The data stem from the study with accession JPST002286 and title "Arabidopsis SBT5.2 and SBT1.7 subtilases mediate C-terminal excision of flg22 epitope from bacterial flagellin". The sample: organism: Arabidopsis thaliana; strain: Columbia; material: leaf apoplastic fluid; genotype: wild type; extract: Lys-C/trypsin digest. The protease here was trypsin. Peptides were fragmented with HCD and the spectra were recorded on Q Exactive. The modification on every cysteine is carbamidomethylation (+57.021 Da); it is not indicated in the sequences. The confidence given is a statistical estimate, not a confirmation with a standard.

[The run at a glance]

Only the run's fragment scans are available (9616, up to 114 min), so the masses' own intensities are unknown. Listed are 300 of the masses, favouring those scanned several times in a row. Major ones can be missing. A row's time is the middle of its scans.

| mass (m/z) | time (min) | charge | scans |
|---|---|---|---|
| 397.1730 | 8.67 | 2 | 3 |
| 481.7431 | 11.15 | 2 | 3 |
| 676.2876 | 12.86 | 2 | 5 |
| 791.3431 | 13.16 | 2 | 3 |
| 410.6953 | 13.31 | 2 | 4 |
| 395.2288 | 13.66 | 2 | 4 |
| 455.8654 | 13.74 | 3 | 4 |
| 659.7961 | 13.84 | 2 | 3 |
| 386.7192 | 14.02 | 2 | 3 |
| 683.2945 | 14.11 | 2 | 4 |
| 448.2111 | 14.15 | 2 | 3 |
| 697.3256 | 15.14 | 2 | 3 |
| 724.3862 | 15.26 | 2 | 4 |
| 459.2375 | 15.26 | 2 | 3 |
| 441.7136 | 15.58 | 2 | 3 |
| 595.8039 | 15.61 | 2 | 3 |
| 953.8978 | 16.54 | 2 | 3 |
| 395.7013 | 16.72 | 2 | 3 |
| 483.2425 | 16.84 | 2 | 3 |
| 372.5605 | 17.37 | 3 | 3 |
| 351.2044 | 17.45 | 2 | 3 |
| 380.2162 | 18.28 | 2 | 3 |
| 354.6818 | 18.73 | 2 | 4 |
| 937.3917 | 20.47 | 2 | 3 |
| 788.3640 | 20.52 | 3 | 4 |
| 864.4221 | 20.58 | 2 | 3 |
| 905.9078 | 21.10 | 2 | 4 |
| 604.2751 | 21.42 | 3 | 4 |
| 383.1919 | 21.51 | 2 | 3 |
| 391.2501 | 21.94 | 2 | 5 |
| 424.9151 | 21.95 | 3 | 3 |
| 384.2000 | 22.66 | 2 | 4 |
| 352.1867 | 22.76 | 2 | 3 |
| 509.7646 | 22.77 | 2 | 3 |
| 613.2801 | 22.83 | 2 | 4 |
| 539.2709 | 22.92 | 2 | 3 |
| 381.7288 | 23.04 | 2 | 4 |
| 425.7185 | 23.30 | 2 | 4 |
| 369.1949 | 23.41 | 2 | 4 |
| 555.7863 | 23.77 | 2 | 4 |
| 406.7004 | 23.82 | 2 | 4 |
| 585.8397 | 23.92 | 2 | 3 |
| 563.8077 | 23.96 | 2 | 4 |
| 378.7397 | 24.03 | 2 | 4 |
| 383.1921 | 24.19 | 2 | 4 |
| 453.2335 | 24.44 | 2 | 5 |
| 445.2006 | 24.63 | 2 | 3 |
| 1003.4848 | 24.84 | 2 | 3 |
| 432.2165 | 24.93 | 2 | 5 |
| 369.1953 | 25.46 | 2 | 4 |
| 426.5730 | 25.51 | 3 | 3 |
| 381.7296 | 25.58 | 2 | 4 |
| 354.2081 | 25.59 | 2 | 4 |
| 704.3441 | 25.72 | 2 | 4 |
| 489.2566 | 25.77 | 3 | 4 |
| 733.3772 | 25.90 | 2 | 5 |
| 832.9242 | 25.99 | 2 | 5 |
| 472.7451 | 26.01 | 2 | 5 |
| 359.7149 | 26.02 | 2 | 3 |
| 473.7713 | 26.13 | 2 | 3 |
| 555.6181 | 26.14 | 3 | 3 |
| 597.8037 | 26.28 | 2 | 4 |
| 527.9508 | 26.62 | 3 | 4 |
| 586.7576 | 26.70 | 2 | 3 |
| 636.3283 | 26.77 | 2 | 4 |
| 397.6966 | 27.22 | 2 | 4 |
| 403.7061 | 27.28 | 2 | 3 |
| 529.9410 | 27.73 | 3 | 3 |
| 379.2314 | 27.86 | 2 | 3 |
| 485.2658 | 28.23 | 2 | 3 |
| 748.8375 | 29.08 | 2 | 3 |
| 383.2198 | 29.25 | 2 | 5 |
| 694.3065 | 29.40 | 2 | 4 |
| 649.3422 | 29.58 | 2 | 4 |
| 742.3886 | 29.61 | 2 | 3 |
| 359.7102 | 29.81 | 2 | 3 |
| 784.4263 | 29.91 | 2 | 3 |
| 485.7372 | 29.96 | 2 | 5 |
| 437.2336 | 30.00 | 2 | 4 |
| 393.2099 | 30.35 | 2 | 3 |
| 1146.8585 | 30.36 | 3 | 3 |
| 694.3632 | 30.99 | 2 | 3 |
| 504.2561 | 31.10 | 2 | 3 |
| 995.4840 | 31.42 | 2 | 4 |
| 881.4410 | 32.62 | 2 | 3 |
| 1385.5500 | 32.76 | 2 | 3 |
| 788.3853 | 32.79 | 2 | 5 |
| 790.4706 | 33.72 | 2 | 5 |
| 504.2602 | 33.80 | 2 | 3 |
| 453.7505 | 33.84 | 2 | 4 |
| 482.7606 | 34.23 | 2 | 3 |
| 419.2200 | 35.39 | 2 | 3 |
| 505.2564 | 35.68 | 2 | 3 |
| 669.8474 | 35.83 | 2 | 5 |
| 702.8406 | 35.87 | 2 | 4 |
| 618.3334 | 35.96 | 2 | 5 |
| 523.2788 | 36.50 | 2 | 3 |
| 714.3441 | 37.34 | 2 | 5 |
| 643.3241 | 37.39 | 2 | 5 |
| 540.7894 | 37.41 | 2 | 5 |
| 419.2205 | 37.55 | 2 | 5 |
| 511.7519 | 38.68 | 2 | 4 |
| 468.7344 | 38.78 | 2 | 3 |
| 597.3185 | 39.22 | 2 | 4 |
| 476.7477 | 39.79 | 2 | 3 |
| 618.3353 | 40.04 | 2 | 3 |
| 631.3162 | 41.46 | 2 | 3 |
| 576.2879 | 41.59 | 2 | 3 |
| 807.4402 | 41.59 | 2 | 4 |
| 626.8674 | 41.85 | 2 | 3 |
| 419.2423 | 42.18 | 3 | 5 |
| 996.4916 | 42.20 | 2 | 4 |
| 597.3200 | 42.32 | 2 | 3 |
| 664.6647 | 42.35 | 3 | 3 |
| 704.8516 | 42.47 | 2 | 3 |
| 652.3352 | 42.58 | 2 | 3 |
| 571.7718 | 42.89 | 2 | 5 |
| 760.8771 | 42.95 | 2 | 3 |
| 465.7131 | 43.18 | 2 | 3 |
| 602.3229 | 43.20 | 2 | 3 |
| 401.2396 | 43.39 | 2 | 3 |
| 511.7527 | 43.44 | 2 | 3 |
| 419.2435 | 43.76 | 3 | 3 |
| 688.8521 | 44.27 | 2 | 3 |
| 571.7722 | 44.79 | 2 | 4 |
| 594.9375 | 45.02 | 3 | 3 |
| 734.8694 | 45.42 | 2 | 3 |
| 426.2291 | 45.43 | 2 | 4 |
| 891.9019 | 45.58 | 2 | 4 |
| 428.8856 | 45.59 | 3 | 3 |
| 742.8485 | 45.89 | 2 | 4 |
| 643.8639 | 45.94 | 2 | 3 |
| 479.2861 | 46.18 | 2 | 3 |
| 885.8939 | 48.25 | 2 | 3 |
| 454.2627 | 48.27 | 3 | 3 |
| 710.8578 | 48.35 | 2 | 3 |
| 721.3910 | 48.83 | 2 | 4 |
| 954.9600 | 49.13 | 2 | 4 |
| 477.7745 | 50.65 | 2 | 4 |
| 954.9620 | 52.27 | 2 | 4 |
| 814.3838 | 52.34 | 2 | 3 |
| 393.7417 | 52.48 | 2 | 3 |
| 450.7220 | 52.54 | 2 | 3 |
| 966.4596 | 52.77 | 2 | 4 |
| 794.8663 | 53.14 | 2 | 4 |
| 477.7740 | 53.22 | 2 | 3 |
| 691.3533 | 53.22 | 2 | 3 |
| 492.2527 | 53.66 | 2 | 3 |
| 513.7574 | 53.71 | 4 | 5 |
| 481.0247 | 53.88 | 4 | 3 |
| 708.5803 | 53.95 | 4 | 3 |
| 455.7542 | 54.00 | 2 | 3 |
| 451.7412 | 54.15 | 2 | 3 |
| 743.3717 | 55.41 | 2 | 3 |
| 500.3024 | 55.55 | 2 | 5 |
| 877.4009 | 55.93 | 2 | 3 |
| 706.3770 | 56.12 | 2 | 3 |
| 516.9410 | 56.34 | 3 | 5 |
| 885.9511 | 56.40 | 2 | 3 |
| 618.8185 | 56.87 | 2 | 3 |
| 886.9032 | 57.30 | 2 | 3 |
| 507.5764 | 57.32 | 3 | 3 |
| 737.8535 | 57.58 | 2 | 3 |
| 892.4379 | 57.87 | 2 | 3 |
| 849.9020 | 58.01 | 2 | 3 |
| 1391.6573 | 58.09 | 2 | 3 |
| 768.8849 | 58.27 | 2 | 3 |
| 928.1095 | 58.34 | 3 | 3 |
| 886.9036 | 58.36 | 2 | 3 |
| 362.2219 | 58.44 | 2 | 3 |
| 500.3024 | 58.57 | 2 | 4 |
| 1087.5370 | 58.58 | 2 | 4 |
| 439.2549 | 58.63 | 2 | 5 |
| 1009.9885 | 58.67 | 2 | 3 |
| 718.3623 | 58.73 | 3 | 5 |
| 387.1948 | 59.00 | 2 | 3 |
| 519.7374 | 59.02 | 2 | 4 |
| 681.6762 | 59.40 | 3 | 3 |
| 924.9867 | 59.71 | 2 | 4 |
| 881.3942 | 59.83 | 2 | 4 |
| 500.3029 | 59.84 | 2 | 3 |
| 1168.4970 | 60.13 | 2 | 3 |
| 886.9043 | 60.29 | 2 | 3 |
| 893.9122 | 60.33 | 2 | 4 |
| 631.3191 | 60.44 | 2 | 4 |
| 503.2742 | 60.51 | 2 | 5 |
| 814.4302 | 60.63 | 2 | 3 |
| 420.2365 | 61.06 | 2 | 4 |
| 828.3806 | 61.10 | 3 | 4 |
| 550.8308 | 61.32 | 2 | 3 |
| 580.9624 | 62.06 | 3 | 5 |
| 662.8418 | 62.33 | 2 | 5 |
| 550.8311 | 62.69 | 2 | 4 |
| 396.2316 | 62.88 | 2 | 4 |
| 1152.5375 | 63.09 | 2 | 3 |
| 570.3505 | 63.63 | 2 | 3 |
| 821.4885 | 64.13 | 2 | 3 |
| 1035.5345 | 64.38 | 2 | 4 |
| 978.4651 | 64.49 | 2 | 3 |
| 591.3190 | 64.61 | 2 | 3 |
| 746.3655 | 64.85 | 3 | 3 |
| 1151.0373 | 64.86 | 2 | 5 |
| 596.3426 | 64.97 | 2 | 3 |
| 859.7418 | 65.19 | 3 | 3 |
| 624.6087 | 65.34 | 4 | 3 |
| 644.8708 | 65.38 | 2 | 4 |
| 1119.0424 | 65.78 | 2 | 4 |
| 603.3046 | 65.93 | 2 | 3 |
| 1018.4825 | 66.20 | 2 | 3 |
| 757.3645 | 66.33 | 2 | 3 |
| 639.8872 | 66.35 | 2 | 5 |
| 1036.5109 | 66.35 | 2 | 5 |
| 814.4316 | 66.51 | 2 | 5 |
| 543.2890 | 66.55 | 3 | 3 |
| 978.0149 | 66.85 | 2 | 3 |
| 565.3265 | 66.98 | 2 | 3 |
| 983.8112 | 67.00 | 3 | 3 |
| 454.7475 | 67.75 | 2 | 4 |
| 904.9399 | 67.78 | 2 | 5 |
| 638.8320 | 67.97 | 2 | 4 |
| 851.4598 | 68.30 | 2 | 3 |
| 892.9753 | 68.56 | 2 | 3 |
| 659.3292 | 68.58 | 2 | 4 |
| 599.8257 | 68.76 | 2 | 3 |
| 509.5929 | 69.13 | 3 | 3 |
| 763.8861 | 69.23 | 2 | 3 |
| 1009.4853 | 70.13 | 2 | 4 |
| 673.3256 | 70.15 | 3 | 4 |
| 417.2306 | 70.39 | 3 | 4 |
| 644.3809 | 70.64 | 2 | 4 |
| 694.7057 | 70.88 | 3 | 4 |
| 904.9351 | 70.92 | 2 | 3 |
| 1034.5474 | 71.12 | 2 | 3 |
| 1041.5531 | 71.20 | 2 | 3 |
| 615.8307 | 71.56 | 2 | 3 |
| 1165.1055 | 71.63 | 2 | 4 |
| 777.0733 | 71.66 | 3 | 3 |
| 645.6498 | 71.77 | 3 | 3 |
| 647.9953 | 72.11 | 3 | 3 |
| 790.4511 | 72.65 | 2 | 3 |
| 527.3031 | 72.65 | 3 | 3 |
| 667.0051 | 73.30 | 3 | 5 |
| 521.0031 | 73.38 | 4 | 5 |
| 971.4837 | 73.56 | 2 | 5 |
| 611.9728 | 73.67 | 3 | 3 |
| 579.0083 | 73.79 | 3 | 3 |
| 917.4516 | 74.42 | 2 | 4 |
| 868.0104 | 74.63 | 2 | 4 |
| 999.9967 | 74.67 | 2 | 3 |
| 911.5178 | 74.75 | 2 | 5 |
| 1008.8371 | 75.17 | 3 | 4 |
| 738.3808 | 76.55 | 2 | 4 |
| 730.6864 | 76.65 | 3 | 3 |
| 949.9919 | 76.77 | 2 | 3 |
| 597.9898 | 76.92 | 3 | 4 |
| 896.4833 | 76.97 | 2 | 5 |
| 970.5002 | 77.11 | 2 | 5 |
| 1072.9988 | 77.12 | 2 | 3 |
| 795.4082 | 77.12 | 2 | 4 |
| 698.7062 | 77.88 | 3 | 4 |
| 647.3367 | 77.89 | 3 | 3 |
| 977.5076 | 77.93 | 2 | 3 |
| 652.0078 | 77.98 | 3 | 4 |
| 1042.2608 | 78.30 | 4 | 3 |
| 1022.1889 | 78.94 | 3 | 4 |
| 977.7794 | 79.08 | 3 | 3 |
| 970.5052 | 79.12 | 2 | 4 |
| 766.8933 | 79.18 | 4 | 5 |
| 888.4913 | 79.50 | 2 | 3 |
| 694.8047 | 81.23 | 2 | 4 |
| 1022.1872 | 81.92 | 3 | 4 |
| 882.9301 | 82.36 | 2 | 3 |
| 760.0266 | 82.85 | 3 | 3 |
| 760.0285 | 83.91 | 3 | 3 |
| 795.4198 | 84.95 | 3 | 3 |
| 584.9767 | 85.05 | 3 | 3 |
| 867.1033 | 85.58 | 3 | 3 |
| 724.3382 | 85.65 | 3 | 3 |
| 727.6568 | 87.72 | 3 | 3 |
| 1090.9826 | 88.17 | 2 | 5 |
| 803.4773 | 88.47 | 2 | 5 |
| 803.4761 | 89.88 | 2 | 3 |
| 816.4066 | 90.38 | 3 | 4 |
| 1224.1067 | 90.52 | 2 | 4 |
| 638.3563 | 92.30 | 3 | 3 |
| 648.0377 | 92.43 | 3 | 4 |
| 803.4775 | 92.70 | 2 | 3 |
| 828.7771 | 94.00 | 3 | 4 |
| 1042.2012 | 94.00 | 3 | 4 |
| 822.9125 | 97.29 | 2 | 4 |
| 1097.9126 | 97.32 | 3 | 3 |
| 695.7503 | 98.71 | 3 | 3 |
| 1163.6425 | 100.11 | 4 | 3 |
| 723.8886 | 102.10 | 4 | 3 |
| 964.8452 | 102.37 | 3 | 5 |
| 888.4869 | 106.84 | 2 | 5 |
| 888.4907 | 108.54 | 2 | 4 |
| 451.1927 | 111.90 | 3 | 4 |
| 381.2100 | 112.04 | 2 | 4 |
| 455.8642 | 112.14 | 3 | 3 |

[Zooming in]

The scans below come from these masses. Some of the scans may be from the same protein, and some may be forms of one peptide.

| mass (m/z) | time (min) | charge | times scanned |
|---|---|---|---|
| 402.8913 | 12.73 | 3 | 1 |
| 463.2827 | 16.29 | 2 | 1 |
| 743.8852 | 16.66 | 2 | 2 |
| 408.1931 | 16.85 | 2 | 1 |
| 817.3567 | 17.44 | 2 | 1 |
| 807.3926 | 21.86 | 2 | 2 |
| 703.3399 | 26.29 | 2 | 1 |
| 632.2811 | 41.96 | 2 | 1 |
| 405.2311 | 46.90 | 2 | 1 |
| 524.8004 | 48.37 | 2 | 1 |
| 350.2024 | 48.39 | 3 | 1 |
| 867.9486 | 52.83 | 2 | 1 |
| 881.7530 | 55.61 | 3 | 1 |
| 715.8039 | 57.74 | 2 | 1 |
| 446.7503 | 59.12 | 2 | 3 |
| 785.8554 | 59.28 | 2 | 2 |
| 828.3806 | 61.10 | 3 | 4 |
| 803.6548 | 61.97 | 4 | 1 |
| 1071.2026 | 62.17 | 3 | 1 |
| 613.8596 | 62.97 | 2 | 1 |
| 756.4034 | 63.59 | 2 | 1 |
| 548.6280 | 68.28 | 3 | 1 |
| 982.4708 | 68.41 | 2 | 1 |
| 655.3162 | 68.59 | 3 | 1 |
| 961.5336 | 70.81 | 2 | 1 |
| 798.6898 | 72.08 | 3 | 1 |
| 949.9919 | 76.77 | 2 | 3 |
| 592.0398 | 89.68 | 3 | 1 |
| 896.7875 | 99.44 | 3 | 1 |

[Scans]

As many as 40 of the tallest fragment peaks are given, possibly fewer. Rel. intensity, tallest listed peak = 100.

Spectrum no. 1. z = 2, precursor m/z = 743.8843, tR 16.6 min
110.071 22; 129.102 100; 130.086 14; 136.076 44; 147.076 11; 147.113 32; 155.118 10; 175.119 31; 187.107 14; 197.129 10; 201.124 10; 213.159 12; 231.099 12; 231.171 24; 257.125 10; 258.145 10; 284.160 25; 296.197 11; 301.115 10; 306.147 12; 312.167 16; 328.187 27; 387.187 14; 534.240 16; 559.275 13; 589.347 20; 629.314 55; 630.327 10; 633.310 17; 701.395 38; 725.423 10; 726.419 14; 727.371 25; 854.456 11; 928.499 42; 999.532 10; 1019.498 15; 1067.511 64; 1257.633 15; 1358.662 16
Proposed sequence: KTEEAPVVVEEEK (prob. 99%)
Source protein: Cytosolic calcium-binding protein 1 (CCaP1, Q9SXE9, Arabidopsis thaliana)
Fragment matches:
| m/z | ion |
|---|---|
| 147.11 | y1 |
| 534.24 | y4 |
| 633.31 | y5 |
| 928.50 | y8 |
| 999.53 | y9 |
| 1257.63 | y11 |
| 629.31 | y11²⁺ |
| 1358.66 | y12 |
| 559.28 | b5 |
| 854.46 | b8 |
| 129.10 | y1-H2O |
| 130.09 | y1-NH3 |
| 258.15 | y2-H2O |
| 387.19 | y3-H2O |
| 296.20 | int. PVV |
| 328.19 | int. VVE |

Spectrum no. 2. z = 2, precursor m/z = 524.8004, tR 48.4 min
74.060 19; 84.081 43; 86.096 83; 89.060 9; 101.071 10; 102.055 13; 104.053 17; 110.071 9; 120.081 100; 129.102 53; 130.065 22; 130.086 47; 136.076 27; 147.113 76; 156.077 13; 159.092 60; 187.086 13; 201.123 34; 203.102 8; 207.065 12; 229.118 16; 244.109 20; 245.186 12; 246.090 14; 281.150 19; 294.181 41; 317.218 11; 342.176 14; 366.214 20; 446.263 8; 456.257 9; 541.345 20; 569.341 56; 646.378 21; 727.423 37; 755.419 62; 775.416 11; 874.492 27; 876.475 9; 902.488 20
Proposed sequence: REIGLWFK (prob. 95%)
Source protein: Nucleoside diphosphate kinase II, chloroplastic (NDPK2, O64903, Arabidopsis thaliana)
Fragment matches:
| m/z | ion |
|---|---|
| 147.11 | y1 |
| 294.18 | y2 |
| 456.26 | b4 |
| 569.34 | b5 |
| 755.42 | b6 |
| 902.49 | b7 |
| 129.10 | y1-H2O |
| 130.09 | y1-NH3 |
| 541.35 | a5 |
| 727.42 | a6 |
| 874.49 | a7 |
| 84.08 | imm K-NH3 |
| 86.10 | imm L/I |
| 102.06 | imm E |
| 120.08 | imm F |
| 159.09 | imm W |

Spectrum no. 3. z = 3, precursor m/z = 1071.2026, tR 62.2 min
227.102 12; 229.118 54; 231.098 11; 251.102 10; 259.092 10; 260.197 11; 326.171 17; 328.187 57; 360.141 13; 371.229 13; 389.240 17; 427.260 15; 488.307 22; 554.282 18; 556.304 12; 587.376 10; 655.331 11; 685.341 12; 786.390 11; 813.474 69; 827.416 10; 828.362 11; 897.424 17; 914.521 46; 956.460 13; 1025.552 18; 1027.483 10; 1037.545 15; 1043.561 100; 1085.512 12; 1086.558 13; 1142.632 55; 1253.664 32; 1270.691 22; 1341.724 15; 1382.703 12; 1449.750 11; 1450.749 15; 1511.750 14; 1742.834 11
Proposed sequence: DLVVEETEKPIEETEEAQVETPEVVEIK (prob. 99%)
Source protein: Cytosolic calcium-binding protein 1 (CCaP1, Q9SXE9, Arabidopsis thaliana)
Fragment matches:
| m/z | ion |
|---|---|
| 260.20 | y2 |
| 389.24 | y3 |
| 488.31 | y4 |
| 587.38 | y5 |
| 813.47 | y7 |
| 914.52 | y8 |
| 1043.56 | y9 |
| 1142.63 | y10 |
| 1270.69 | y11 |
| 1341.72 | y12 |
| 229.12 | b2 |
| 328.19 | b3 |
| 427.26 | b4 |
| 556.30 | b5 |
| 685.34 | b6 |
| 786.39 | b7 |
| 1253.66 | b11 |
| 1382.70 | b12 |
| 1511.75 | b13 |
| 371.23 | y3-H2O |
| 1025.55 | y9-H2O |
| 897.42 | b8-H2O |
| 227.10 | int. PE |
| 231.10 | int. ET |
| 259.09 | int. EE |
| 326.17 | int. PEV |
| 360.14 | int. EET |
| 554.28 | int. PEVVE |

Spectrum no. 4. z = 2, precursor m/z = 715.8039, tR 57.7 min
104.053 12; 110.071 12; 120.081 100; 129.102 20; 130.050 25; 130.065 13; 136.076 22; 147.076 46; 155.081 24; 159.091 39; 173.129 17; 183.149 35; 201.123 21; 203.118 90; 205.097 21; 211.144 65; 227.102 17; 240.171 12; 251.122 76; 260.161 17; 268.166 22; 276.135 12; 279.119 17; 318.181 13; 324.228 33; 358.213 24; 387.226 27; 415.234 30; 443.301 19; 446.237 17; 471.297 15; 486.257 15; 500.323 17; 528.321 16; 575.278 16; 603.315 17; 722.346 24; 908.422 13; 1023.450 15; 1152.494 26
Proposed sequence: FMEDWFENGQK (prob. 99%)
Source protein: Neutral ceramidase 2 (NCER2, Q304B9, Arabidopsis thaliana)
Fragment matches:
| m/z | ion |
|---|---|
| 446.24 | y4 |
| 575.28 | y5 |
| 722.35 | y6 |
| 908.42 | y7 |
| 1023.45 | y8 |
| 1152.49 | y9 |
| 279.12 | b2 |
| 129.10 | y1-H2O |
| 251.12 | a2 |
| 104.05 | imm M |
| 120.08 | imm F |
| 159.09 | imm W |

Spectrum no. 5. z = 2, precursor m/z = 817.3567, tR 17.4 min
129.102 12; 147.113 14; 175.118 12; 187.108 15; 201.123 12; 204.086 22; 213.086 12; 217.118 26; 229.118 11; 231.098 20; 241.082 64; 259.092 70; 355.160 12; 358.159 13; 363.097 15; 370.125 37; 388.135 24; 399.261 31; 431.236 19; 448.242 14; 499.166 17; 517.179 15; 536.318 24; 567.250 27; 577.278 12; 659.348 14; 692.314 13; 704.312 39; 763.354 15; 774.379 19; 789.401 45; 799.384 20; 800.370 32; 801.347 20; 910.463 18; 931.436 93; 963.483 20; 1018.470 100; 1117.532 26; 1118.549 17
Proposed sequence: EEEEVSPAADETEAK (prob. 99%)
Source protein: Villin-2 (VLN2, O81644, Arabidopsis thaliana)
Fragment matches:
| m/z | ion |
|---|---|
| 147.11 | y1 |
| 448.24 | y4 |
| 577.28 | y5 |
| 692.31 | y6 |
| 763.35 | y7 |
| 931.44 | y9 |
| 1018.47 | y10 |
| 1117.53 | y11 |
| 259.09 | b2 |
| 388.14 | b3 |
| 517.18 | b4 |
| 129.10 | y1-H2O |
| 201.12 | y2-NH3 |
| 241.08 | b2-H2O |
| 370.13 | b3-H2O |
| 499.17 | b4-H2O |
| 231.10 | a2 |
| 187.11 | int. VS |
| 229.12 | int. EV |
| 355.16 | int. PAAD |
| 358.16 | int. EEV |

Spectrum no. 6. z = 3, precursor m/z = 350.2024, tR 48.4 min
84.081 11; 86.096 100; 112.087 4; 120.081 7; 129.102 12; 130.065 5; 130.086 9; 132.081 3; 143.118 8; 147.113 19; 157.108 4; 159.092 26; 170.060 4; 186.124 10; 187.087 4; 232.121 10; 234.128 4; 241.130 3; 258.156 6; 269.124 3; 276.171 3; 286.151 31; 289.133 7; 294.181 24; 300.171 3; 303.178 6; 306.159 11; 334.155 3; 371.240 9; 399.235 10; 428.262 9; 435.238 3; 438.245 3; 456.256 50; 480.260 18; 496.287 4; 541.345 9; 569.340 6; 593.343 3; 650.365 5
The same neutral mass as scan 2, in a different charge state and at about the same time. The peaks in common include that scan's b4, b5, y1 and y2.
Proposed sequence: REIGLWFK (prob. 99%)
Source protein: Nucleoside diphosphate kinase II, chloroplastic (NDPK2, O64903, Arabidopsis thaliana)
Fragment matches:
| m/z | ion |
|---|---|
| 147.11 | y1 |
| 294.18 | y2 |
| 480.26 | y3 |
| 593.34 | y4 |
| 650.37 | y5 |
| 286.15 | b2 |
| 399.24 | b3 |
| 456.26 | b4 |
| 569.34 | b5 |
| 129.10 | y1-H2O |
| 130.09 | y1-NH3 |
| 232.12 | y3-NH3²⁺ |
| 269.12 | b2-NH3 |
| 438.25 | b4-H2O |
| 276.17 | b5-H2O²⁺ |
| 258.16 | a2 |
| 371.24 | a3 |
| 428.26 | a4 |
| 541.35 | a5 |
| 300.17 | int. LW |
| 306.16 | int. WF-CO |
| 334.16 | int. WF |
| 84.08 | imm K-NH3 |
| 86.10 | imm L/I |
| 112.09 | imm R-NH3 |
| 120.08 | imm F |
| 159.09 | imm W |

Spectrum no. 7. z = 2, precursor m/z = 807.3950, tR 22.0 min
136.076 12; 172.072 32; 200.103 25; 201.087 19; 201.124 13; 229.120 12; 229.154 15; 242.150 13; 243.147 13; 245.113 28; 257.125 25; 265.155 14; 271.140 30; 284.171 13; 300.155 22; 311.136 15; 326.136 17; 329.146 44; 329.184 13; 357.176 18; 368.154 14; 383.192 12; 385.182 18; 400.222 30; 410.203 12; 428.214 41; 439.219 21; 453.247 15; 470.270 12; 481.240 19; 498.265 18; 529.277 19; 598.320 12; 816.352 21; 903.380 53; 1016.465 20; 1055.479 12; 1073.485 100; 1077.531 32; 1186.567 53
Proposed sequence: AGAEVIGISGDDSASHK (prob. 99%)
Source protein: Peroxiredoxin Q, chloroplastic (PRXQ, Q9LU86, Arabidopsis thaliana)
Fragment matches:
| m/z | ion |
|---|---|
| 284.17 | y2 |
| 529.28 | y5 |
| 816.35 | y8 |
| 903.38 | y9 |
| 1016.47 | y10 |
| 1073.49 | y11 |
| 1186.57 | y12 |
| 200.10 | b3 |
| 329.15 | b4 |
| 428.21 | b5 |
| 598.32 | b7 |
| 1055.48 | y11-H2O |
| 311.14 | b4-H2O |
| 410.20 | b5-H2O |
| 400.22 | a5 |
| 201.09 | int. AE |
| 201.12 | int. IS |
| 229.12 | int. EV |
| 300.16 | int. AEV |
| 357.18 | int. GAEV |

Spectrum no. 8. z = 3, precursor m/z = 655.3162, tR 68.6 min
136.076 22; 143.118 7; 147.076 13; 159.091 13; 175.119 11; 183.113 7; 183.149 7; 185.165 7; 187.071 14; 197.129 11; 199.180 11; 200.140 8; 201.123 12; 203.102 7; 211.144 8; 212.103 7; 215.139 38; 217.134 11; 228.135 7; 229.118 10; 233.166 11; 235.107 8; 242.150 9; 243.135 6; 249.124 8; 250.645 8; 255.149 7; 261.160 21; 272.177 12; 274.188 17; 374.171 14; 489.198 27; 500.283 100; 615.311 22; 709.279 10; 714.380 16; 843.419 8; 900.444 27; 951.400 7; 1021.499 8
Proposed sequence: EIPFEDYGLGEVDPEVR (prob. 99%)
Source protein: Serine hydroxymethyltransferase 3, chloroplastic (SHM3, Q94JQ3, Arabidopsis thaliana)
Fragment matches:
| m/z | ion |
|---|---|
| 175.12 | y1 |
| 274.19 | y2 |
| 500.28 | y4 |
| 250.65 | y4²⁺ |
| 615.31 | y5 |
| 714.38 | y6 |
| 843.42 | y7 |
| 900.44 | y8 |
| 243.14 | b2 |
| 951.40 | b8 |
| 215.14 | a2 |
| 183.15 | int. IP-CO |
| 187.07 | int. GE |
| 201.12 | int. EV-CO |
| 211.14 | int. IP |
| 228.14 | int. GLG |
| 229.12 | int. EV |
| 374.17 | int. PFE |
| 489.20 | int. PFED |
| 709.28 | int. PFEDYG |
| 136.08 | imm Y |

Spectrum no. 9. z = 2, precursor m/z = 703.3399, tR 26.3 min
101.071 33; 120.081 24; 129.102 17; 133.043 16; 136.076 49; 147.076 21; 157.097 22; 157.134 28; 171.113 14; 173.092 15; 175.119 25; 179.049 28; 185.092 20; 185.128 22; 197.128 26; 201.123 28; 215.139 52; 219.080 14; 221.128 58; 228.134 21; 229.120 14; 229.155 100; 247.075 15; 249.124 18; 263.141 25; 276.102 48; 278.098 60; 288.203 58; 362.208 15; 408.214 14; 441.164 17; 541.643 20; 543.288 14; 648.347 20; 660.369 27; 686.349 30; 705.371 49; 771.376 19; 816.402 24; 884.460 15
Proposed sequence: SPSSYLNNPAAER (prob. 90%)
Source protein: Neutral ceramidase 2 (NCER2, Q304B9, Arabidopsis thaliana)
Fragment matches:
| m/z | ion |
|---|---|
| 175.12 | y1 |
| 543.29 | y5 |
| 771.38 | y7 |
| 884.46 | y8 |
| 185.09 | b2 |
| 157.10 | a2 |
| 136.08 | imm Y |

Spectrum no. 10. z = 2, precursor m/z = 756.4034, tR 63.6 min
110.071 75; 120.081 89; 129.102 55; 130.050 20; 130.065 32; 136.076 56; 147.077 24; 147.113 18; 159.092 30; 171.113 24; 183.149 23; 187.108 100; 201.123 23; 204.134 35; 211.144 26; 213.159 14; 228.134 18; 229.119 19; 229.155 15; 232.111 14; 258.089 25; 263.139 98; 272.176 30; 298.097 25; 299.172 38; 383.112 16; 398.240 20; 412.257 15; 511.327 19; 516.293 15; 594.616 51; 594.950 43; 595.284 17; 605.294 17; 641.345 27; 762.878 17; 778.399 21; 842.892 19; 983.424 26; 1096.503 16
Proposed sequence: HCLSDLEQILVGK (prob. 90%)
Source protein: Uncharacterized GPI-anchored protein At1g61900 (At1g61900, Q8GUI4, Arabidopsis thaliana)
Fragment matches:
| m/z | ion |
|---|---|
| 147.11 | y1 |
| 204.13 | y2 |
| 298.10 | b2 |
| 983.42 | b8 |
| 1096.50 | b9 |
| 129.10 | y1-H2O |
| 187.11 | y2-NH3 |
| 110.07 | imm H |

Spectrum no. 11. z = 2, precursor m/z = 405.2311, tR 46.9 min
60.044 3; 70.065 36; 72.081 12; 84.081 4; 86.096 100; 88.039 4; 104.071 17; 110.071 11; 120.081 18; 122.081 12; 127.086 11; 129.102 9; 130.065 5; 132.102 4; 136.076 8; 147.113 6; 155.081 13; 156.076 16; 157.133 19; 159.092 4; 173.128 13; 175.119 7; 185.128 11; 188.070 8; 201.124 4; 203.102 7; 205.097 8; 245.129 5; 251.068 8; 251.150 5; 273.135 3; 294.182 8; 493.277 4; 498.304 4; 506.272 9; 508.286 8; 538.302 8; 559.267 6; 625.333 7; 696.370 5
Proposed sequence: LASPFFK (prob. 95%)
Source protein: Probable receptor-like protein kinase At2g23200 (At2g23200, O22187, Arabidopsis thaliana) (or a close relative)
Fragment matches:
| m/z | ion |
|---|---|
| 147.11 | y1 |
| 294.18 | y2 |
| 538.30 | y4 |
| 625.33 | y5 |
| 696.37 | y6 |
| 185.13 | b2 |
| 129.10 | y1-H2O |
| 157.13 | a2 |
| 245.13 | int. PF |
| 60.04 | imm S |
| 70.07 | imm P |
| 84.08 | imm K-NH3 |
| 86.10 | imm L/I |
| 120.08 | imm F |

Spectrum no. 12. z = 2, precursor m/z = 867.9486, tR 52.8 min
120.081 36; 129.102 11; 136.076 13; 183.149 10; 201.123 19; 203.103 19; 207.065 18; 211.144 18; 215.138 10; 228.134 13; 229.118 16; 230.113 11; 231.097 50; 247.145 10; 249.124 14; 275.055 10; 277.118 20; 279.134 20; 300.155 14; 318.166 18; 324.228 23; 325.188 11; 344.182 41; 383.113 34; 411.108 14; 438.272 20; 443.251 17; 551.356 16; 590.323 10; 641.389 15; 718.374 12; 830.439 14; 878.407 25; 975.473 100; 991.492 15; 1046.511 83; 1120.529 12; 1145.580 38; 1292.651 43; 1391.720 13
Proposed sequence: TEIVFVAPTGEEISSR (prob. 90%)
Source protein: Methyl-CpG-binding domain-containing protein 10 (MBD10, Q9XI36, Arabidopsis thaliana)
Fragment matches:
| m/z | ion |
|---|---|
| 975.47 | y9 |
| 1046.51 | y10 |
| 1145.58 | y11 |
| 1292.65 | y12 |
| 1391.72 | y13 |
| 231.10 | b2 |
| 344.18 | b3 |
| 443.25 | b4 |
| 590.32 | b5 |
| 203.10 | a2 |
| 201.12 | int. IS |
| 247.15 | int. VF |
| 120.08 | imm F |

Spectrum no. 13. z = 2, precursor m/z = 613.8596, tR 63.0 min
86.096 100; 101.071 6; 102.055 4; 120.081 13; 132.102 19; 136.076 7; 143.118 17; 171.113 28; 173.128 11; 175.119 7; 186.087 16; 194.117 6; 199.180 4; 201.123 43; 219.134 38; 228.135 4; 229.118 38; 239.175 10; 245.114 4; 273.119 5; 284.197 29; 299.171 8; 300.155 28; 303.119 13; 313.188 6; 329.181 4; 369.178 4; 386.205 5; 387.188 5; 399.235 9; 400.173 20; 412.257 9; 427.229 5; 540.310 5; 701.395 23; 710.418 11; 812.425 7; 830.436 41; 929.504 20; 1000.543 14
Proposed sequence: VAILGAAGGIGQSL (prob. 90%)
Source protein: Malate dehydrogenase 2, peroxisomal (PMDH2, Q9ZP05, Arabidopsis thaliana)
Fragment matches:
| m/z | ion |
|---|---|
| 132.10 | y1 |
| 219.13 | y2 |
| 830.44 | y10 |
| 171.11 | b2 |
| 284.20 | b3 |
| 710.42 | b9 |
| 201.12 | y2-H2O |
| 329.18 | y3-H2O |
| 386.21 | y4-H2O |
| 387.19 | y4-NH3 |
| 812.43 | y10-H2O |
| 143.12 | a2 |
| 186.09 | int. GQ |
| 228.14 | int. GGI |
| 273.12 | int. GQS |
| 299.17 | int. IGQ |
| 313.19 | int. LGAA |
| 86.10 | imm L/I |
| 101.07 | imm Q |

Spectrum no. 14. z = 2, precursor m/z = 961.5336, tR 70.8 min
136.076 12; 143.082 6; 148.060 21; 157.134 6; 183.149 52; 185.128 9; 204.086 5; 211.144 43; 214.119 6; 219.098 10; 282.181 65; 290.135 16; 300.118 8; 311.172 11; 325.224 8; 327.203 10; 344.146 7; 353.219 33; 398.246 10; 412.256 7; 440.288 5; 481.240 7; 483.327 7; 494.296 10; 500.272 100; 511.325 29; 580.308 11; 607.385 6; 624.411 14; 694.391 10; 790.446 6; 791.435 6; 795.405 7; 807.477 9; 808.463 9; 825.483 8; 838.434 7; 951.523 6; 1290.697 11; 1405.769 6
Proposed sequence: AIVNLISNPVNSTVPIAAE (prob. 98%)
Source protein: Malate dehydrogenase 2, peroxisomal (PMDH2, Q9ZP05, Arabidopsis thaliana) (or a close relative)
Fragment matches:
| m/z | ion |
|---|---|
| 148.06 | y1 |
| 219.10 | y2 |
| 290.14 | y3 |
| 500.27 | y5 |
| 185.13 | b2 |
| 511.33 | b5 |
| 624.41 | b6 |
| 825.48 | b8 |
| 494.30 | b5-NH3 |
| 607.39 | b6-NH3 |
| 807.48 | b8-H2O |
| 808.46 | b8-NH3 |
| 1405.77 | b14-NH3 |
| 157.13 | a2 |
| 483.33 | a5 |
| 143.08 | int. AA |
| 183.15 | int. PI-CO |
| 211.14 | int. PI |
| 214.12 | int. VN |
| 282.18 | int. PIA |
| 311.17 | int. NPV |
| 327.20 | int. IVN |
| 353.22 | int. PIAA |
| 440.29 | int. IVNL |

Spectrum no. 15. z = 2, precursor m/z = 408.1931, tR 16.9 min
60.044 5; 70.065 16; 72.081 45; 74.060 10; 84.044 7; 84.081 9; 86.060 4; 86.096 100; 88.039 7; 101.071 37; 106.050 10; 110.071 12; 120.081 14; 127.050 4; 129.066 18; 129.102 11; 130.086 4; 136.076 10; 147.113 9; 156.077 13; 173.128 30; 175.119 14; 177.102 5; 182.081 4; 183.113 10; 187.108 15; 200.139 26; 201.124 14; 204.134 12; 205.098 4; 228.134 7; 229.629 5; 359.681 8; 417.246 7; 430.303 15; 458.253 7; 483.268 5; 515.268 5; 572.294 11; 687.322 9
Proposed sequence: GADGGPWR (prob. 99%)
Source protein: Glutamate--cysteine ligase, chloroplastic (GSH1, P46309, Arabidopsis thaliana)
Fragment matches:
| m/z | ion |
|---|---|
| 175.12 | y1 |
| 458.25 | y3 |
| 515.27 | y4 |
| 572.29 | y5 |
| 687.32 | y6 |
| 129.07 | b2 |
| 101.07 | a2 |
| 70.07 | imm P |
| 88.04 | imm D |

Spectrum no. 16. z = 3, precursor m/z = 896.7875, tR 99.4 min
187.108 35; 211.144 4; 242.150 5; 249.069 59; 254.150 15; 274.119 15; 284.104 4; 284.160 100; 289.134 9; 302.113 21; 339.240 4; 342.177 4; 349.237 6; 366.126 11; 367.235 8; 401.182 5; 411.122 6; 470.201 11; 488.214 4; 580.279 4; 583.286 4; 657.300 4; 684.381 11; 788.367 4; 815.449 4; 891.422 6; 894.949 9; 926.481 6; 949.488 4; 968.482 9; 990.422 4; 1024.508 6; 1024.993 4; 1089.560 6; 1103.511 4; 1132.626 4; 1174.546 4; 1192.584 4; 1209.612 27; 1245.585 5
Proposed sequence: unassigned

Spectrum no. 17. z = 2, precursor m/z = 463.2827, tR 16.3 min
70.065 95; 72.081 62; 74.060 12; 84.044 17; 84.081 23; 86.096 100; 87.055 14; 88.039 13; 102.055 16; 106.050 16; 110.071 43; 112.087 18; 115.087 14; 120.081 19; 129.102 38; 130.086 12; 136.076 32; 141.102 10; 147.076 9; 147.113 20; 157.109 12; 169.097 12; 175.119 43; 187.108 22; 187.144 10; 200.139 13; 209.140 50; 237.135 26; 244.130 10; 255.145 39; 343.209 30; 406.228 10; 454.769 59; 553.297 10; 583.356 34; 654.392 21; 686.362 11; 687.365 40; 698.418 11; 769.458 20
Proposed sequence: RALIEAPR (prob. 99%)
Source protein: Lectin-like protein At3g16530 (At3g16530, Q9LK72, Arabidopsis thaliana)
Fragment matches:
| m/z | ion |
|---|---|
| 175.12 | y1 |
| 343.21 | y3 |
| 698.42 | y6 |
| 769.46 | y7 |
| 583.36 | b5 |
| 654.39 | b6 |
| 157.11 | y1-H2O |
| 255.15 | y2-NH3 |
| 454.77 | precursor-NH3²⁺ |
| 141.10 | int. AP-CO |
| 169.10 | int. AP |
| 70.07 | imm P |
| 84.04 | imm E-H2O |
| 86.10 | imm L/I |
| 102.06 | imm E |
| 112.09 | imm R-NH3 |

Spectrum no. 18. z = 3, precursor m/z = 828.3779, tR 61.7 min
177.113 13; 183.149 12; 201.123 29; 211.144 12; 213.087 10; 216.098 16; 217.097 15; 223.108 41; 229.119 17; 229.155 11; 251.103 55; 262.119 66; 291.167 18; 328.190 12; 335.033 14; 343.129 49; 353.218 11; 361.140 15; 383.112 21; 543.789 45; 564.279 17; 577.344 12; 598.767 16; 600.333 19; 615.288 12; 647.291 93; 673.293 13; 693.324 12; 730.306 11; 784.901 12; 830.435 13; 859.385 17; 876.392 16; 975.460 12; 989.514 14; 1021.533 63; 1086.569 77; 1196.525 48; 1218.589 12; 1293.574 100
Proposed sequence: FNVGGSGAWVTNPPENYESWSGK (prob. 90%)
Source protein: Early nodulin-like protein 2 (ENODL2, Q9T076, Arabidopsis thaliana)
Fragment matches:
| m/z | ion |
|---|---|
| 291.17 | y3 |
| 564.28 | y5 |
| 693.32 | y6 |
| 1196.53 | y10 |
| 598.77 | y10²⁺ |
| 1293.57 | y11 |
| 647.29 | y11²⁺ |
| 262.12 | b2 |
| 876.39 | b9 |
| 975.46 | b10 |
| 673.29 | b8-NH3 |
| 859.39 | b9-NH3 |
| 201.12 | int. VT |
| 216.10 | int. TN |
| 730.31 | int. PPENYE |

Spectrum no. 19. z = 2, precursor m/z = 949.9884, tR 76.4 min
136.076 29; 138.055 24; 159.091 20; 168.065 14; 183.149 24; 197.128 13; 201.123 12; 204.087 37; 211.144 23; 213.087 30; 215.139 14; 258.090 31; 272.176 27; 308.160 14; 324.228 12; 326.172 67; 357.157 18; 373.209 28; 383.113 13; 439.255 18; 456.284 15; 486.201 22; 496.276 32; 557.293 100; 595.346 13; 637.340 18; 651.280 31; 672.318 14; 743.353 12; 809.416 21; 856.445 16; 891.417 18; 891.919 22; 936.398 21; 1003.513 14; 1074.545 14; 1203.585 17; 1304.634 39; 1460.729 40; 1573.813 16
Proposed sequence: DPILGVTEAFLADPSPEK (prob. 99%)
Source protein: Aspartate aminotransferase, mitochondrial (ASP1, P46643, Arabidopsis thaliana)
Fragment matches:
| m/z | ion |
|---|---|
| 373.21 | y3 |
| 557.29 | y5 |
| 672.32 | y6 |
| 743.35 | y7 |
| 856.45 | y8 |
| 1003.51 | y9 |
| 1074.55 | y10 |
| 1203.59 | y11 |
| 1304.63 | y12 |
| 1460.73 | y14 |
| 1573.81 | y15 |
| 213.09 | b2 |
| 326.17 | b3 |
| 439.26 | b4 |
| 496.28 | b5 |
| 595.35 | b6 |
| 308.16 | b3-H2O |
| 183.15 | int. PI-CO |
| 201.12 | int. VT |
| 211.14 | int. PI |
| 324.23 | int. PIL |

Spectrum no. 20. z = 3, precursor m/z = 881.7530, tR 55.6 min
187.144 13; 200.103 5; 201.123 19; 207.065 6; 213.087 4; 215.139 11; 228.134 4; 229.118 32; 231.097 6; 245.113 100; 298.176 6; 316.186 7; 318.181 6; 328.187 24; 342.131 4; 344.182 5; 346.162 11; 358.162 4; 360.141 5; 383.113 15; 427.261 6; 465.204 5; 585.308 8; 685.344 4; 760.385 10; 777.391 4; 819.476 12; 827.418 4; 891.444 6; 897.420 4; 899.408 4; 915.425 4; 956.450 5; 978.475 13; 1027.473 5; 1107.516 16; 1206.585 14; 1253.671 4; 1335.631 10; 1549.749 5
Compared with scan 3, this peptide measures about 568.35 Da lighter. Recurring here: that scan's b2, b3, b4, b6 and b11.
Proposed sequence: DLVVEETEKPIEETEEAQVETPE (prob. 90%)
Source protein: Cytosolic calcium-binding protein 1 (CCaP1, Q9SXE9, Arabidopsis thaliana)
Fragment matches:
| m/z | ion |
|---|---|
| 245.11 | y2 |
| 346.16 | y3 |
| 229.12 | b2 |
| 328.19 | b3 |
| 427.26 | b4 |
| 685.34 | b6 |
| 915.43 | b8 |
| 1253.67 | b11 |
| 897.42 | b8-H2O |
| 201.12 | a2 |
| 200.10 | int. AQ |
| 213.09 | int. ET-H2O |
| 228.13 | int. QV |
| 231.10 | int. ET |
| 342.13 | int. EET-H2O |
| 358.16 | int. VEE |
| 360.14 | int. EET |

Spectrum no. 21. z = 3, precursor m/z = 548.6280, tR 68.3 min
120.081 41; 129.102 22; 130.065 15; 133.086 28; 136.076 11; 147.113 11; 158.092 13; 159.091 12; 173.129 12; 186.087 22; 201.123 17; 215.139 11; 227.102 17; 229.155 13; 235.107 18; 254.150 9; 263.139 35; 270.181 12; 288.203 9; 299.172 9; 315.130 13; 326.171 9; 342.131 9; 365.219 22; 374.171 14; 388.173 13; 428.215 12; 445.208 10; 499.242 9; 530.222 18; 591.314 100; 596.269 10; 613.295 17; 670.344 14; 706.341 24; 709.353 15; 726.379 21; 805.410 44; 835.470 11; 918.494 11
Proposed sequence: NAELANLLVDPEFAK (prob. 99%)
Source protein: 6-phosphogluconate dehydrogenase, decarboxylating 2 (PGD2, Q9FWA3, Arabidopsis thaliana)
Fragment matches:
| m/z | ion |
|---|---|
| 147.11 | y1 |
| 365.22 | y3 |
| 591.31 | y5 |
| 706.34 | y6 |
| 805.41 | y7 |
| 918.49 | y8 |
| 186.09 | b2 |
| 315.13 | b3 |
| 428.22 | b4 |
| 613.30 | b6 |
| 726.38 | b7 |
| 129.10 | y1-H2O |
| 201.12 | y2-NH3 |
| 596.27 | b6-NH3 |
| 709.35 | b7-NH3 |
| 158.09 | a2 |
| 227.10 | int. PE |
| 299.17 | int. LAN |
| 342.13 | int. DPE |
| 374.17 | int. PEF |
| 445.21 | int. PEFA |
| 120.08 | imm F |

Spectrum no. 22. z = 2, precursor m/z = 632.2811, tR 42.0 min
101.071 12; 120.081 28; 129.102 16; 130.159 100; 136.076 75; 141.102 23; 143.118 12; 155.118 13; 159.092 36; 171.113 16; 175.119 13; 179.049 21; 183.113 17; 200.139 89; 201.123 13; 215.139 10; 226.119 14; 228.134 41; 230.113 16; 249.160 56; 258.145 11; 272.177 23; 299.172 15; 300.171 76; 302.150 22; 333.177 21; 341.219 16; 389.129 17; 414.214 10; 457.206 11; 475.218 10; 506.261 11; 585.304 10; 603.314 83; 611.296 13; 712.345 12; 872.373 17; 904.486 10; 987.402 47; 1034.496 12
Proposed sequence: YIDCTGMTFR (prob. 99%)
Source protein: Glutamate--cysteine ligase, chloroplastic (GSH1, P46309, Arabidopsis thaliana)
Fragment matches:
| m/z | ion |
|---|---|
| 175.12 | y1 |
| 611.30 | y5 |
| 712.35 | y6 |
| 872.37 | y7 |
| 987.40 | y8 |
| 249.16 | a2 |
| 120.08 | imm F |
| 136.08 | imm Y |
Likely co-fragmented peptide: NIANM[Oxidation]VPPFDK/2 at m/z 631.32, with b2 228.13, b3 299.17, y4 506.26, y5 603.31, y9 1034.50

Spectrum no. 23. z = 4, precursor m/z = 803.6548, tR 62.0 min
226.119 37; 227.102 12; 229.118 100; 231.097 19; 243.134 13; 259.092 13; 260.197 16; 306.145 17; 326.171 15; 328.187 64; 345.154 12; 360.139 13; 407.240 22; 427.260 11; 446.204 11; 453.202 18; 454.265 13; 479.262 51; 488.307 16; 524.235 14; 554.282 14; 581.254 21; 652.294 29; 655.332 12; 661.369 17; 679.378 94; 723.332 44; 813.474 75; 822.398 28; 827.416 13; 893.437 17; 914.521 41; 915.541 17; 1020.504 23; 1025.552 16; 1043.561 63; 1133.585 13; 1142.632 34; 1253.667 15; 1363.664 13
The same neutral mass as scan 3, at another charge and at about the same time. Recurring here: scan 3's b4, b11, y2, y4, y7, y8, y9 and y10.
Proposed sequence: DLVVEETEKPIEETEEAQVETPEVVEIK (prob. 90%)
Source protein: Cytosolic calcium-binding protein 1 (CCaP1, Q9SXE9, Arabidopsis thaliana)
Fragment matches:
| m/z | ion |
|---|---|
| 260.20 | y2 |
| 488.31 | y4 |
| 813.47 | y7 |
| 407.24 | y7²⁺ |
| 914.52 | y8 |
| 1043.56 | y9 |
| 1142.63 | y10 |
| 229.12 | b2 |
| 328.19 | b3 |
| 427.26 | b4 |
| 1253.67 | b11 |
| 1025.55 | y9-H2O |
| 227.10 | int. PE |
| 231.10 | int. ET |
| 243.13 | int. IE |
| 259.09 | int. EE |
| 326.17 | int. PEV |
| 360.14 | int. EET |
| 554.28 | int. PEVVE |

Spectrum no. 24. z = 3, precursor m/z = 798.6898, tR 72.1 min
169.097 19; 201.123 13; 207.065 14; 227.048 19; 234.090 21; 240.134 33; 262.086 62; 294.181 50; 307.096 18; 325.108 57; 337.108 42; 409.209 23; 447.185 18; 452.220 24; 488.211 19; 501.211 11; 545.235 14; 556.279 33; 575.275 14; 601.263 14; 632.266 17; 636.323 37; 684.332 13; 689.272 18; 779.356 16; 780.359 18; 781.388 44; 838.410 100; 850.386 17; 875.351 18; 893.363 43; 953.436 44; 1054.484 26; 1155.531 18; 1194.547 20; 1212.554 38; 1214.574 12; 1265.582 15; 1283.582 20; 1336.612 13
Proposed sequence: TCPAAMGFGFAAGTTDGPGAFDFK (prob. 99%)
Source protein: Neutral ceramidase 2 (NCER2, Q304B9, Arabidopsis thaliana) (or a close relative)
Fragment matches:
| m/z | ion |
|---|---|
| 294.18 | y2 |
| 409.21 | y3 |
| 556.28 | y4 |
| 684.33 | y6 |
| 781.39 | y7 |
| 838.41 | y8 |
| 953.44 | y9 |
| 1054.48 | y10 |
| 1155.53 | y11 |
| 1212.55 | y12 |
| 1283.58 | y13 |
| 262.09 | b2 |
| 501.21 | b5 |
| 689.27 | b7 |
| 893.36 | b9 |
| 1194.55 | y12-H2O |
| 1265.58 | y13-H2O |
| 1336.61 | y14-H2O |
| 875.35 | b9-H2O |
| 234.09 | a2 |
| 169.10 | int. PA |
| 240.13 | int. PAA |
| 488.21 | int. PGAFD |

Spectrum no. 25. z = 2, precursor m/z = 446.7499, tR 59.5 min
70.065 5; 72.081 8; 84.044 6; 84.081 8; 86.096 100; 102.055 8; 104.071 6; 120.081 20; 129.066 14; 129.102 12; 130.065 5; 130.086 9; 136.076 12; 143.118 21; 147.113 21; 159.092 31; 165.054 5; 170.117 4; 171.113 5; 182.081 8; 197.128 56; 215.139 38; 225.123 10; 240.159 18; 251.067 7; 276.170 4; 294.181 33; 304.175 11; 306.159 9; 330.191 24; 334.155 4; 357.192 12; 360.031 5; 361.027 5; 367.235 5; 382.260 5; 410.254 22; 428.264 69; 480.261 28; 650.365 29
Against scan 6, this peptide measures about 156.10 Da lighter. Shared peaks include that scan's y1, y2, y3 and y5.
Proposed sequence: EIGLWFK (prob. 98%)
Source protein: Nucleoside diphosphate kinase II, chloroplastic (NDPK2, O64903, Arabidopsis thaliana)
Fragment matches:
| m/z | ion |
|---|---|
| 147.11 | y1 |
| 294.18 | y2 |
| 480.26 | y3 |
| 650.37 | y5 |
| 129.10 | y1-H2O |
| 130.09 | y1-NH3 |
| 276.17 | y2-H2O |
| 225.12 | b2-H2O |
| 102.06 | a1 |
| 215.14 | a2 |
| 143.12 | int. IG-CO |
| 171.11 | int. IG |
| 306.16 | int. WF-CO |
| 334.16 | int. WF |
| 357.19 | int. GLW |
| 84.04 | imm E-H2O |
| 84.08 | imm K-NH3 |
| 86.10 | imm L/I |
| 120.08 | imm F |
| 159.09 | imm W |

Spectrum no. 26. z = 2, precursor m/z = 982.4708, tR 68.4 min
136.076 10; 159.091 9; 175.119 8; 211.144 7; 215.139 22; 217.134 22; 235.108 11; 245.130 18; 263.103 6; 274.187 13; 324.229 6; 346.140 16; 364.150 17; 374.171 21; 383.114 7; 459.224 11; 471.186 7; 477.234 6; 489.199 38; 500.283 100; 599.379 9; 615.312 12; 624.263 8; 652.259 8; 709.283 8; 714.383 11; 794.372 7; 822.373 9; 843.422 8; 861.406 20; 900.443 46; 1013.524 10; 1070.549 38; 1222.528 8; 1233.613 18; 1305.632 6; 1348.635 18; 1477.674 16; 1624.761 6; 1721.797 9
The same neutral mass as scan 8, at another charge and at about the same time. The peaks in common include that scan's y1, y2, y4, y5, y6, y7 and y8.
Proposed sequence: EIPFEDYGLGEVDPEVR (prob. 99%)
Source protein: Serine hydroxymethyltransferase 3, chloroplastic (SHM3, Q94JQ3, Arabidopsis thaliana)
Fragment matches:
| m/z | ion |
|---|---|
| 175.12 | y1 |
| 274.19 | y2 |
| 500.28 | y4 |
| 615.31 | y5 |
| 714.38 | y6 |
| 843.42 | y7 |
| 900.44 | y8 |
| 1013.52 | y9 |
| 1070.55 | y10 |
| 1233.61 | y11 |
| 1348.64 | y12 |
| 1477.67 | y13 |
| 1624.76 | y14 |
| 1721.80 | y15 |
| 861.41 | y15²⁺ |
| 215.14 | a2 |
| 211.14 | int. IP |
| 217.13 | int. PF-CO |
| 245.13 | int. PF |
| 374.17 | int. PFE |
| 489.20 | int. PFED |
| 652.26 | int. PFEDY |
| 709.28 | int. PFEDYG |
| 136.08 | imm Y |

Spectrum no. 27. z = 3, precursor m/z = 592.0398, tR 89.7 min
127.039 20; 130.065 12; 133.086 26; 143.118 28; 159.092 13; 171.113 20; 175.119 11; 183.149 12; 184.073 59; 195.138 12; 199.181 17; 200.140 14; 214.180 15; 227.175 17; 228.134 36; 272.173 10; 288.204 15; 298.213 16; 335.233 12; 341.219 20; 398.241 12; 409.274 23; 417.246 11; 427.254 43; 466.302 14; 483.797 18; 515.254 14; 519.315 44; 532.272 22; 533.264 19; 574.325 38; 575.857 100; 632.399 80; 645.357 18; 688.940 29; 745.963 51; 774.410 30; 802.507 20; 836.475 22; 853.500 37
Proposed sequence: GLLNLILALPTNLRPR (prob. 99%)
Source protein: Glucose-methanol-choline oxidoreductase N-terminal domain-containing protein (At3g56060, A0A5S9XLF4, Arabidopsis thaliana)
Fragment matches:
| m/z | ion |
|---|---|
| 175.12 | y1 |
| 272.17 | y2 |
| 853.50 | y7 |
| 427.25 | y7²⁺ |
| 483.80 | y8²⁺ |
| 519.32 | y9²⁺ |
| 575.86 | y10²⁺ |
| 632.40 | y11²⁺ |
| 688.94 | y12²⁺ |
| 745.96 | y13²⁺ |
| 802.51 | y14²⁺ |
| 171.11 | b2 |
| 398.24 | b4 |
| 836.48 | y7-NH3 |
| 143.12 | a2 |
| 199.18 | int. LL-CO |
| 200.14 | int. LN-CO |
| 227.18 | int. LL |
| 228.13 | int. LN |
| 298.21 | int. ILA |
| 341.22 | int. LLN |

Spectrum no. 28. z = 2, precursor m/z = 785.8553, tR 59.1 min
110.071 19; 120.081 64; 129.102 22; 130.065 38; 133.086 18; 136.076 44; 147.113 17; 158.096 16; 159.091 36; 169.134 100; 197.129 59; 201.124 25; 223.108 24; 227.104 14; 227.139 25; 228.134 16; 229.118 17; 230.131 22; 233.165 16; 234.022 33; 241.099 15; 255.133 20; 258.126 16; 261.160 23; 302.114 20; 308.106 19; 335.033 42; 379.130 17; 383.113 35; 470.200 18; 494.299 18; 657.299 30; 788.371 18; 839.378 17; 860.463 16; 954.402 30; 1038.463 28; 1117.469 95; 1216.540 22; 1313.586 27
Proposed sequence: WAPVYDDDDFSLK (prob. 99%)
Source protein: Neutral ceramidase 2 (NCER2, Q304B9, Arabidopsis thaliana)
Fragment matches:
| m/z | ion |
|---|---|
| 147.11 | y1 |
| 494.30 | y4 |
| 839.38 | y7 |
| 954.40 | y8 |
| 1117.47 | y9 |
| 1216.54 | y10 |
| 1313.59 | y11 |
| 657.30 | y11²⁺ |
| 258.13 | b2 |
| 129.10 | y1-H2O |
| 230.13 | a2 |
| 120.08 | imm F |
| 136.08 | imm Y |
| 159.09 | imm W |

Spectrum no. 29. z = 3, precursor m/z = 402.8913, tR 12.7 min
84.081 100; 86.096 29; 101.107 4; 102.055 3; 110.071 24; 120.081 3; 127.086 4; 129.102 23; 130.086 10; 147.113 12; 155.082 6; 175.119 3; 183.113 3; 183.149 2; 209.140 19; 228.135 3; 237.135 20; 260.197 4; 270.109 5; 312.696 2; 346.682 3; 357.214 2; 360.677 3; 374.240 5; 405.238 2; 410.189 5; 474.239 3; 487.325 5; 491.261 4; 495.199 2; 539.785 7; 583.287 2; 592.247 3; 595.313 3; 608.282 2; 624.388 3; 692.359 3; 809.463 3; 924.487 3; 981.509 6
Proposed sequence: KPGDGGAHINLK (prob. 99%)
Source protein: Small ubiquitin-related modifier 1 (SUMO1, P55852, Arabidopsis thaliana)
Fragment matches:
| m/z | ion |
|---|---|
| 147.11 | y1 |
| 260.20 | y2 |
| 374.24 | y3 |
| 487.33 | y4 |
| 624.39 | y5 |
| 312.70 | y5²⁺ |
| 809.46 | y8 |
| 405.24 | y8²⁺ |
| 924.49 | y9 |
| 981.51 | y10 |
| 491.26 | y10²⁺ |
| 539.79 | y11²⁺ |
| 583.29 | b7 |
| 360.68 | b8²⁺ |
| 474.24 | b10²⁺ |
| 129.10 | y1-H2O |
| 130.09 | y1-NH3 |
| 357.21 | y3-NH3 |
| 101.11 | a1 |
| 270.11 | int. PGD |
| 84.08 | imm K-NH3 |
| 86.10 | imm L/I |
| 110.07 | imm H |

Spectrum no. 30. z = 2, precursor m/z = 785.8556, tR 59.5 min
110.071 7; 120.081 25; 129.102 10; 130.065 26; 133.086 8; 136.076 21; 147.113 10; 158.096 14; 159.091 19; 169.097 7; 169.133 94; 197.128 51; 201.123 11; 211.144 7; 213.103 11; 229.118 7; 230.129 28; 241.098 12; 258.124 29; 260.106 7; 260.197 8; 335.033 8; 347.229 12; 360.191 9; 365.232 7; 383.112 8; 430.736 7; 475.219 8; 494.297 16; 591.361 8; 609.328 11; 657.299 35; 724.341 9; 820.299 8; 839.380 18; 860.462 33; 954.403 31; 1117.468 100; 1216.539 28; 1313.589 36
The same precursor as scan 28 and at about the same time. The peaks in common include scan 28's y1, y4, y7, y8, y9, y10, y11 and y11²⁺.
Proposed sequence: WAPVYDDDDFSLK (prob. 99%)
Source protein: Neutral ceramidase 2 (NCER2, Q304B9, Arabidopsis thaliana)
Fragment matches:
| m/z | ion |
|---|---|
| 147.11 | y1 |
| 260.20 | y2 |
| 347.23 | y3 |
| 494.30 | y4 |
| 609.33 | y5 |
| 839.38 | y7 |
| 954.40 | y8 |
| 1117.47 | y9 |
| 1216.54 | y10 |
| 1313.59 | y11 |
| 657.30 | y11²⁺ |
| 258.12 | b2 |
| 129.10 | y1-H2O |
| 230.13 | a2 |
| 169.10 | int. AP |
| 169.13 | int. PV-CO |
| 197.13 | int. PV |
| 201.12 | int. SL |
| 360.19 | int. PVY |
| 475.22 | int. PVYD |
| 120.08 | imm F |
| 136.08 | imm Y |
| 159.09 | imm W |

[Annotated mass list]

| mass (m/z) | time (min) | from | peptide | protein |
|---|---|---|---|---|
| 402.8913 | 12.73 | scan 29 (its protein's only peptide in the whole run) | KPGDGGAHINLK | SUMO1 (rests on one peptide) |
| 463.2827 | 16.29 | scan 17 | RALIEAPR | At3g16530 |
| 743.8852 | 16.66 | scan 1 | KTEEAPVVVEEEK | CCaP1 |
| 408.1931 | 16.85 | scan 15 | GADGGPWR | GSH1 |
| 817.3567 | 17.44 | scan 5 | EEEEVSPAADETEAK | VLN2 |
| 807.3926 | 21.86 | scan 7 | AGAEVIGISGDDSASHK | PRXQ |
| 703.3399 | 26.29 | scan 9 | SPSSYLNNPAAER | NCER2 |
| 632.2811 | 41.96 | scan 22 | YIDCTGMTFR | GSH1 |
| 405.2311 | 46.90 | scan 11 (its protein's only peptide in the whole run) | LASPFFK | At2g23200 (or a close relative) (rests on one peptide) |
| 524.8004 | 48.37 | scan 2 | REIGLWFK | NDPK2 |
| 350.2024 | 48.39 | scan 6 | REIGLWFK | NDPK2 |
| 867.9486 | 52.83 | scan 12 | TEIVFVAPTGEEISSR | MBD10 |
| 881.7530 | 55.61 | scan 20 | DLVVEETEKPIEETEEAQVETPE | CCaP1 |
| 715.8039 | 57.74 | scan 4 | FMEDWFENGQK | NCER2 |
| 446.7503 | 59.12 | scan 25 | EIGLWFK | NDPK2 |
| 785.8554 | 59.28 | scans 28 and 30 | WAPVYDDDDFSLK | NCER2 |
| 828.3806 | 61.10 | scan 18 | FNVGGSGAWVTNPPENYESWSGK | ENODL2 |
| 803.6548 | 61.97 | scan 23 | DLVVEETEKPIEETEEAQVETPEVVEIK | CCaP1 |
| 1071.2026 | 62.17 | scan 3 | DLVVEETEKPIEETEEAQVETPEVVEIK | CCaP1 |
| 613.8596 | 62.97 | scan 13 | VAILGAAGGIGQSL | PMDH2 |
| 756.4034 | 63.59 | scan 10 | HCLSDLEQILVGK | At1g61900 |
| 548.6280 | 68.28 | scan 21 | NAELANLLVDPEFAK | PGD2 |
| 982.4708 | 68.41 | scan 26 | EIPFEDYGLGEVDPEVR | SHM3 |
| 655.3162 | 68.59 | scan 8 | EIPFEDYGLGEVDPEVR | SHM3 |
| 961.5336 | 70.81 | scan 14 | AIVNLISNPVNSTVPIAAE | PMDH2 (or a close relative) |
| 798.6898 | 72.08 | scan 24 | TCPAAMGFGFAAGTTDGPGAFDFK | NCER2 (or a close relative) |
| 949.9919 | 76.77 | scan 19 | DPILGVTEAFLADPSPEK | ASP1 |
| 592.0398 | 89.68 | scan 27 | GLLNLILALPTNLRPR | Glucose-methanol-choline oxidoreductase N-terminal domain-containing protein (A0A5S9XLF4) |
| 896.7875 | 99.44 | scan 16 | not assigned | - |

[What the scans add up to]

- Scans 1, 3, 20 and 23: 3 peptides of Cytosolic calcium-binding protein 1 (CCaP1, Q9SXE9, Arabidopsis thaliana). These scans cover residues 54-81 and 116-128 of its 152 residues.
- Scans 2, 6 and 25: 2 peptides of Nucleoside diphosphate kinase II, chloroplastic (NDPK2, O64903, Arabidopsis thaliana). These scans cover residues 207-214 of its 231 residues.
- Scans 4, 9, 24, 28 and 30: 4 peptides of Neutral ceramidase 2 (NCER2, Q304B9, Arabidopsis thaliana). These scans cover residues 181-193, 248-258, 427-450 and 687-699 of its 757 residues. 1 of the peptides could also come from a close relative.
- Scans 13 and 14: 2 peptides of Malate dehydrogenase 2, peroxisomal (PMDH2, Q9ZP05, Arabidopsis thaliana). These scans cover residues 45-58 and 153-171 of its 354 residues. 1 of the peptides could also come from a close relative.
- Scans 15 and 22: 2 peptides of Glutamate--cysteine ligase, chloroplastic (GSH1, P46309, Arabidopsis thaliana). These scans cover residues 346-355 and 396-403 of its 522 residues.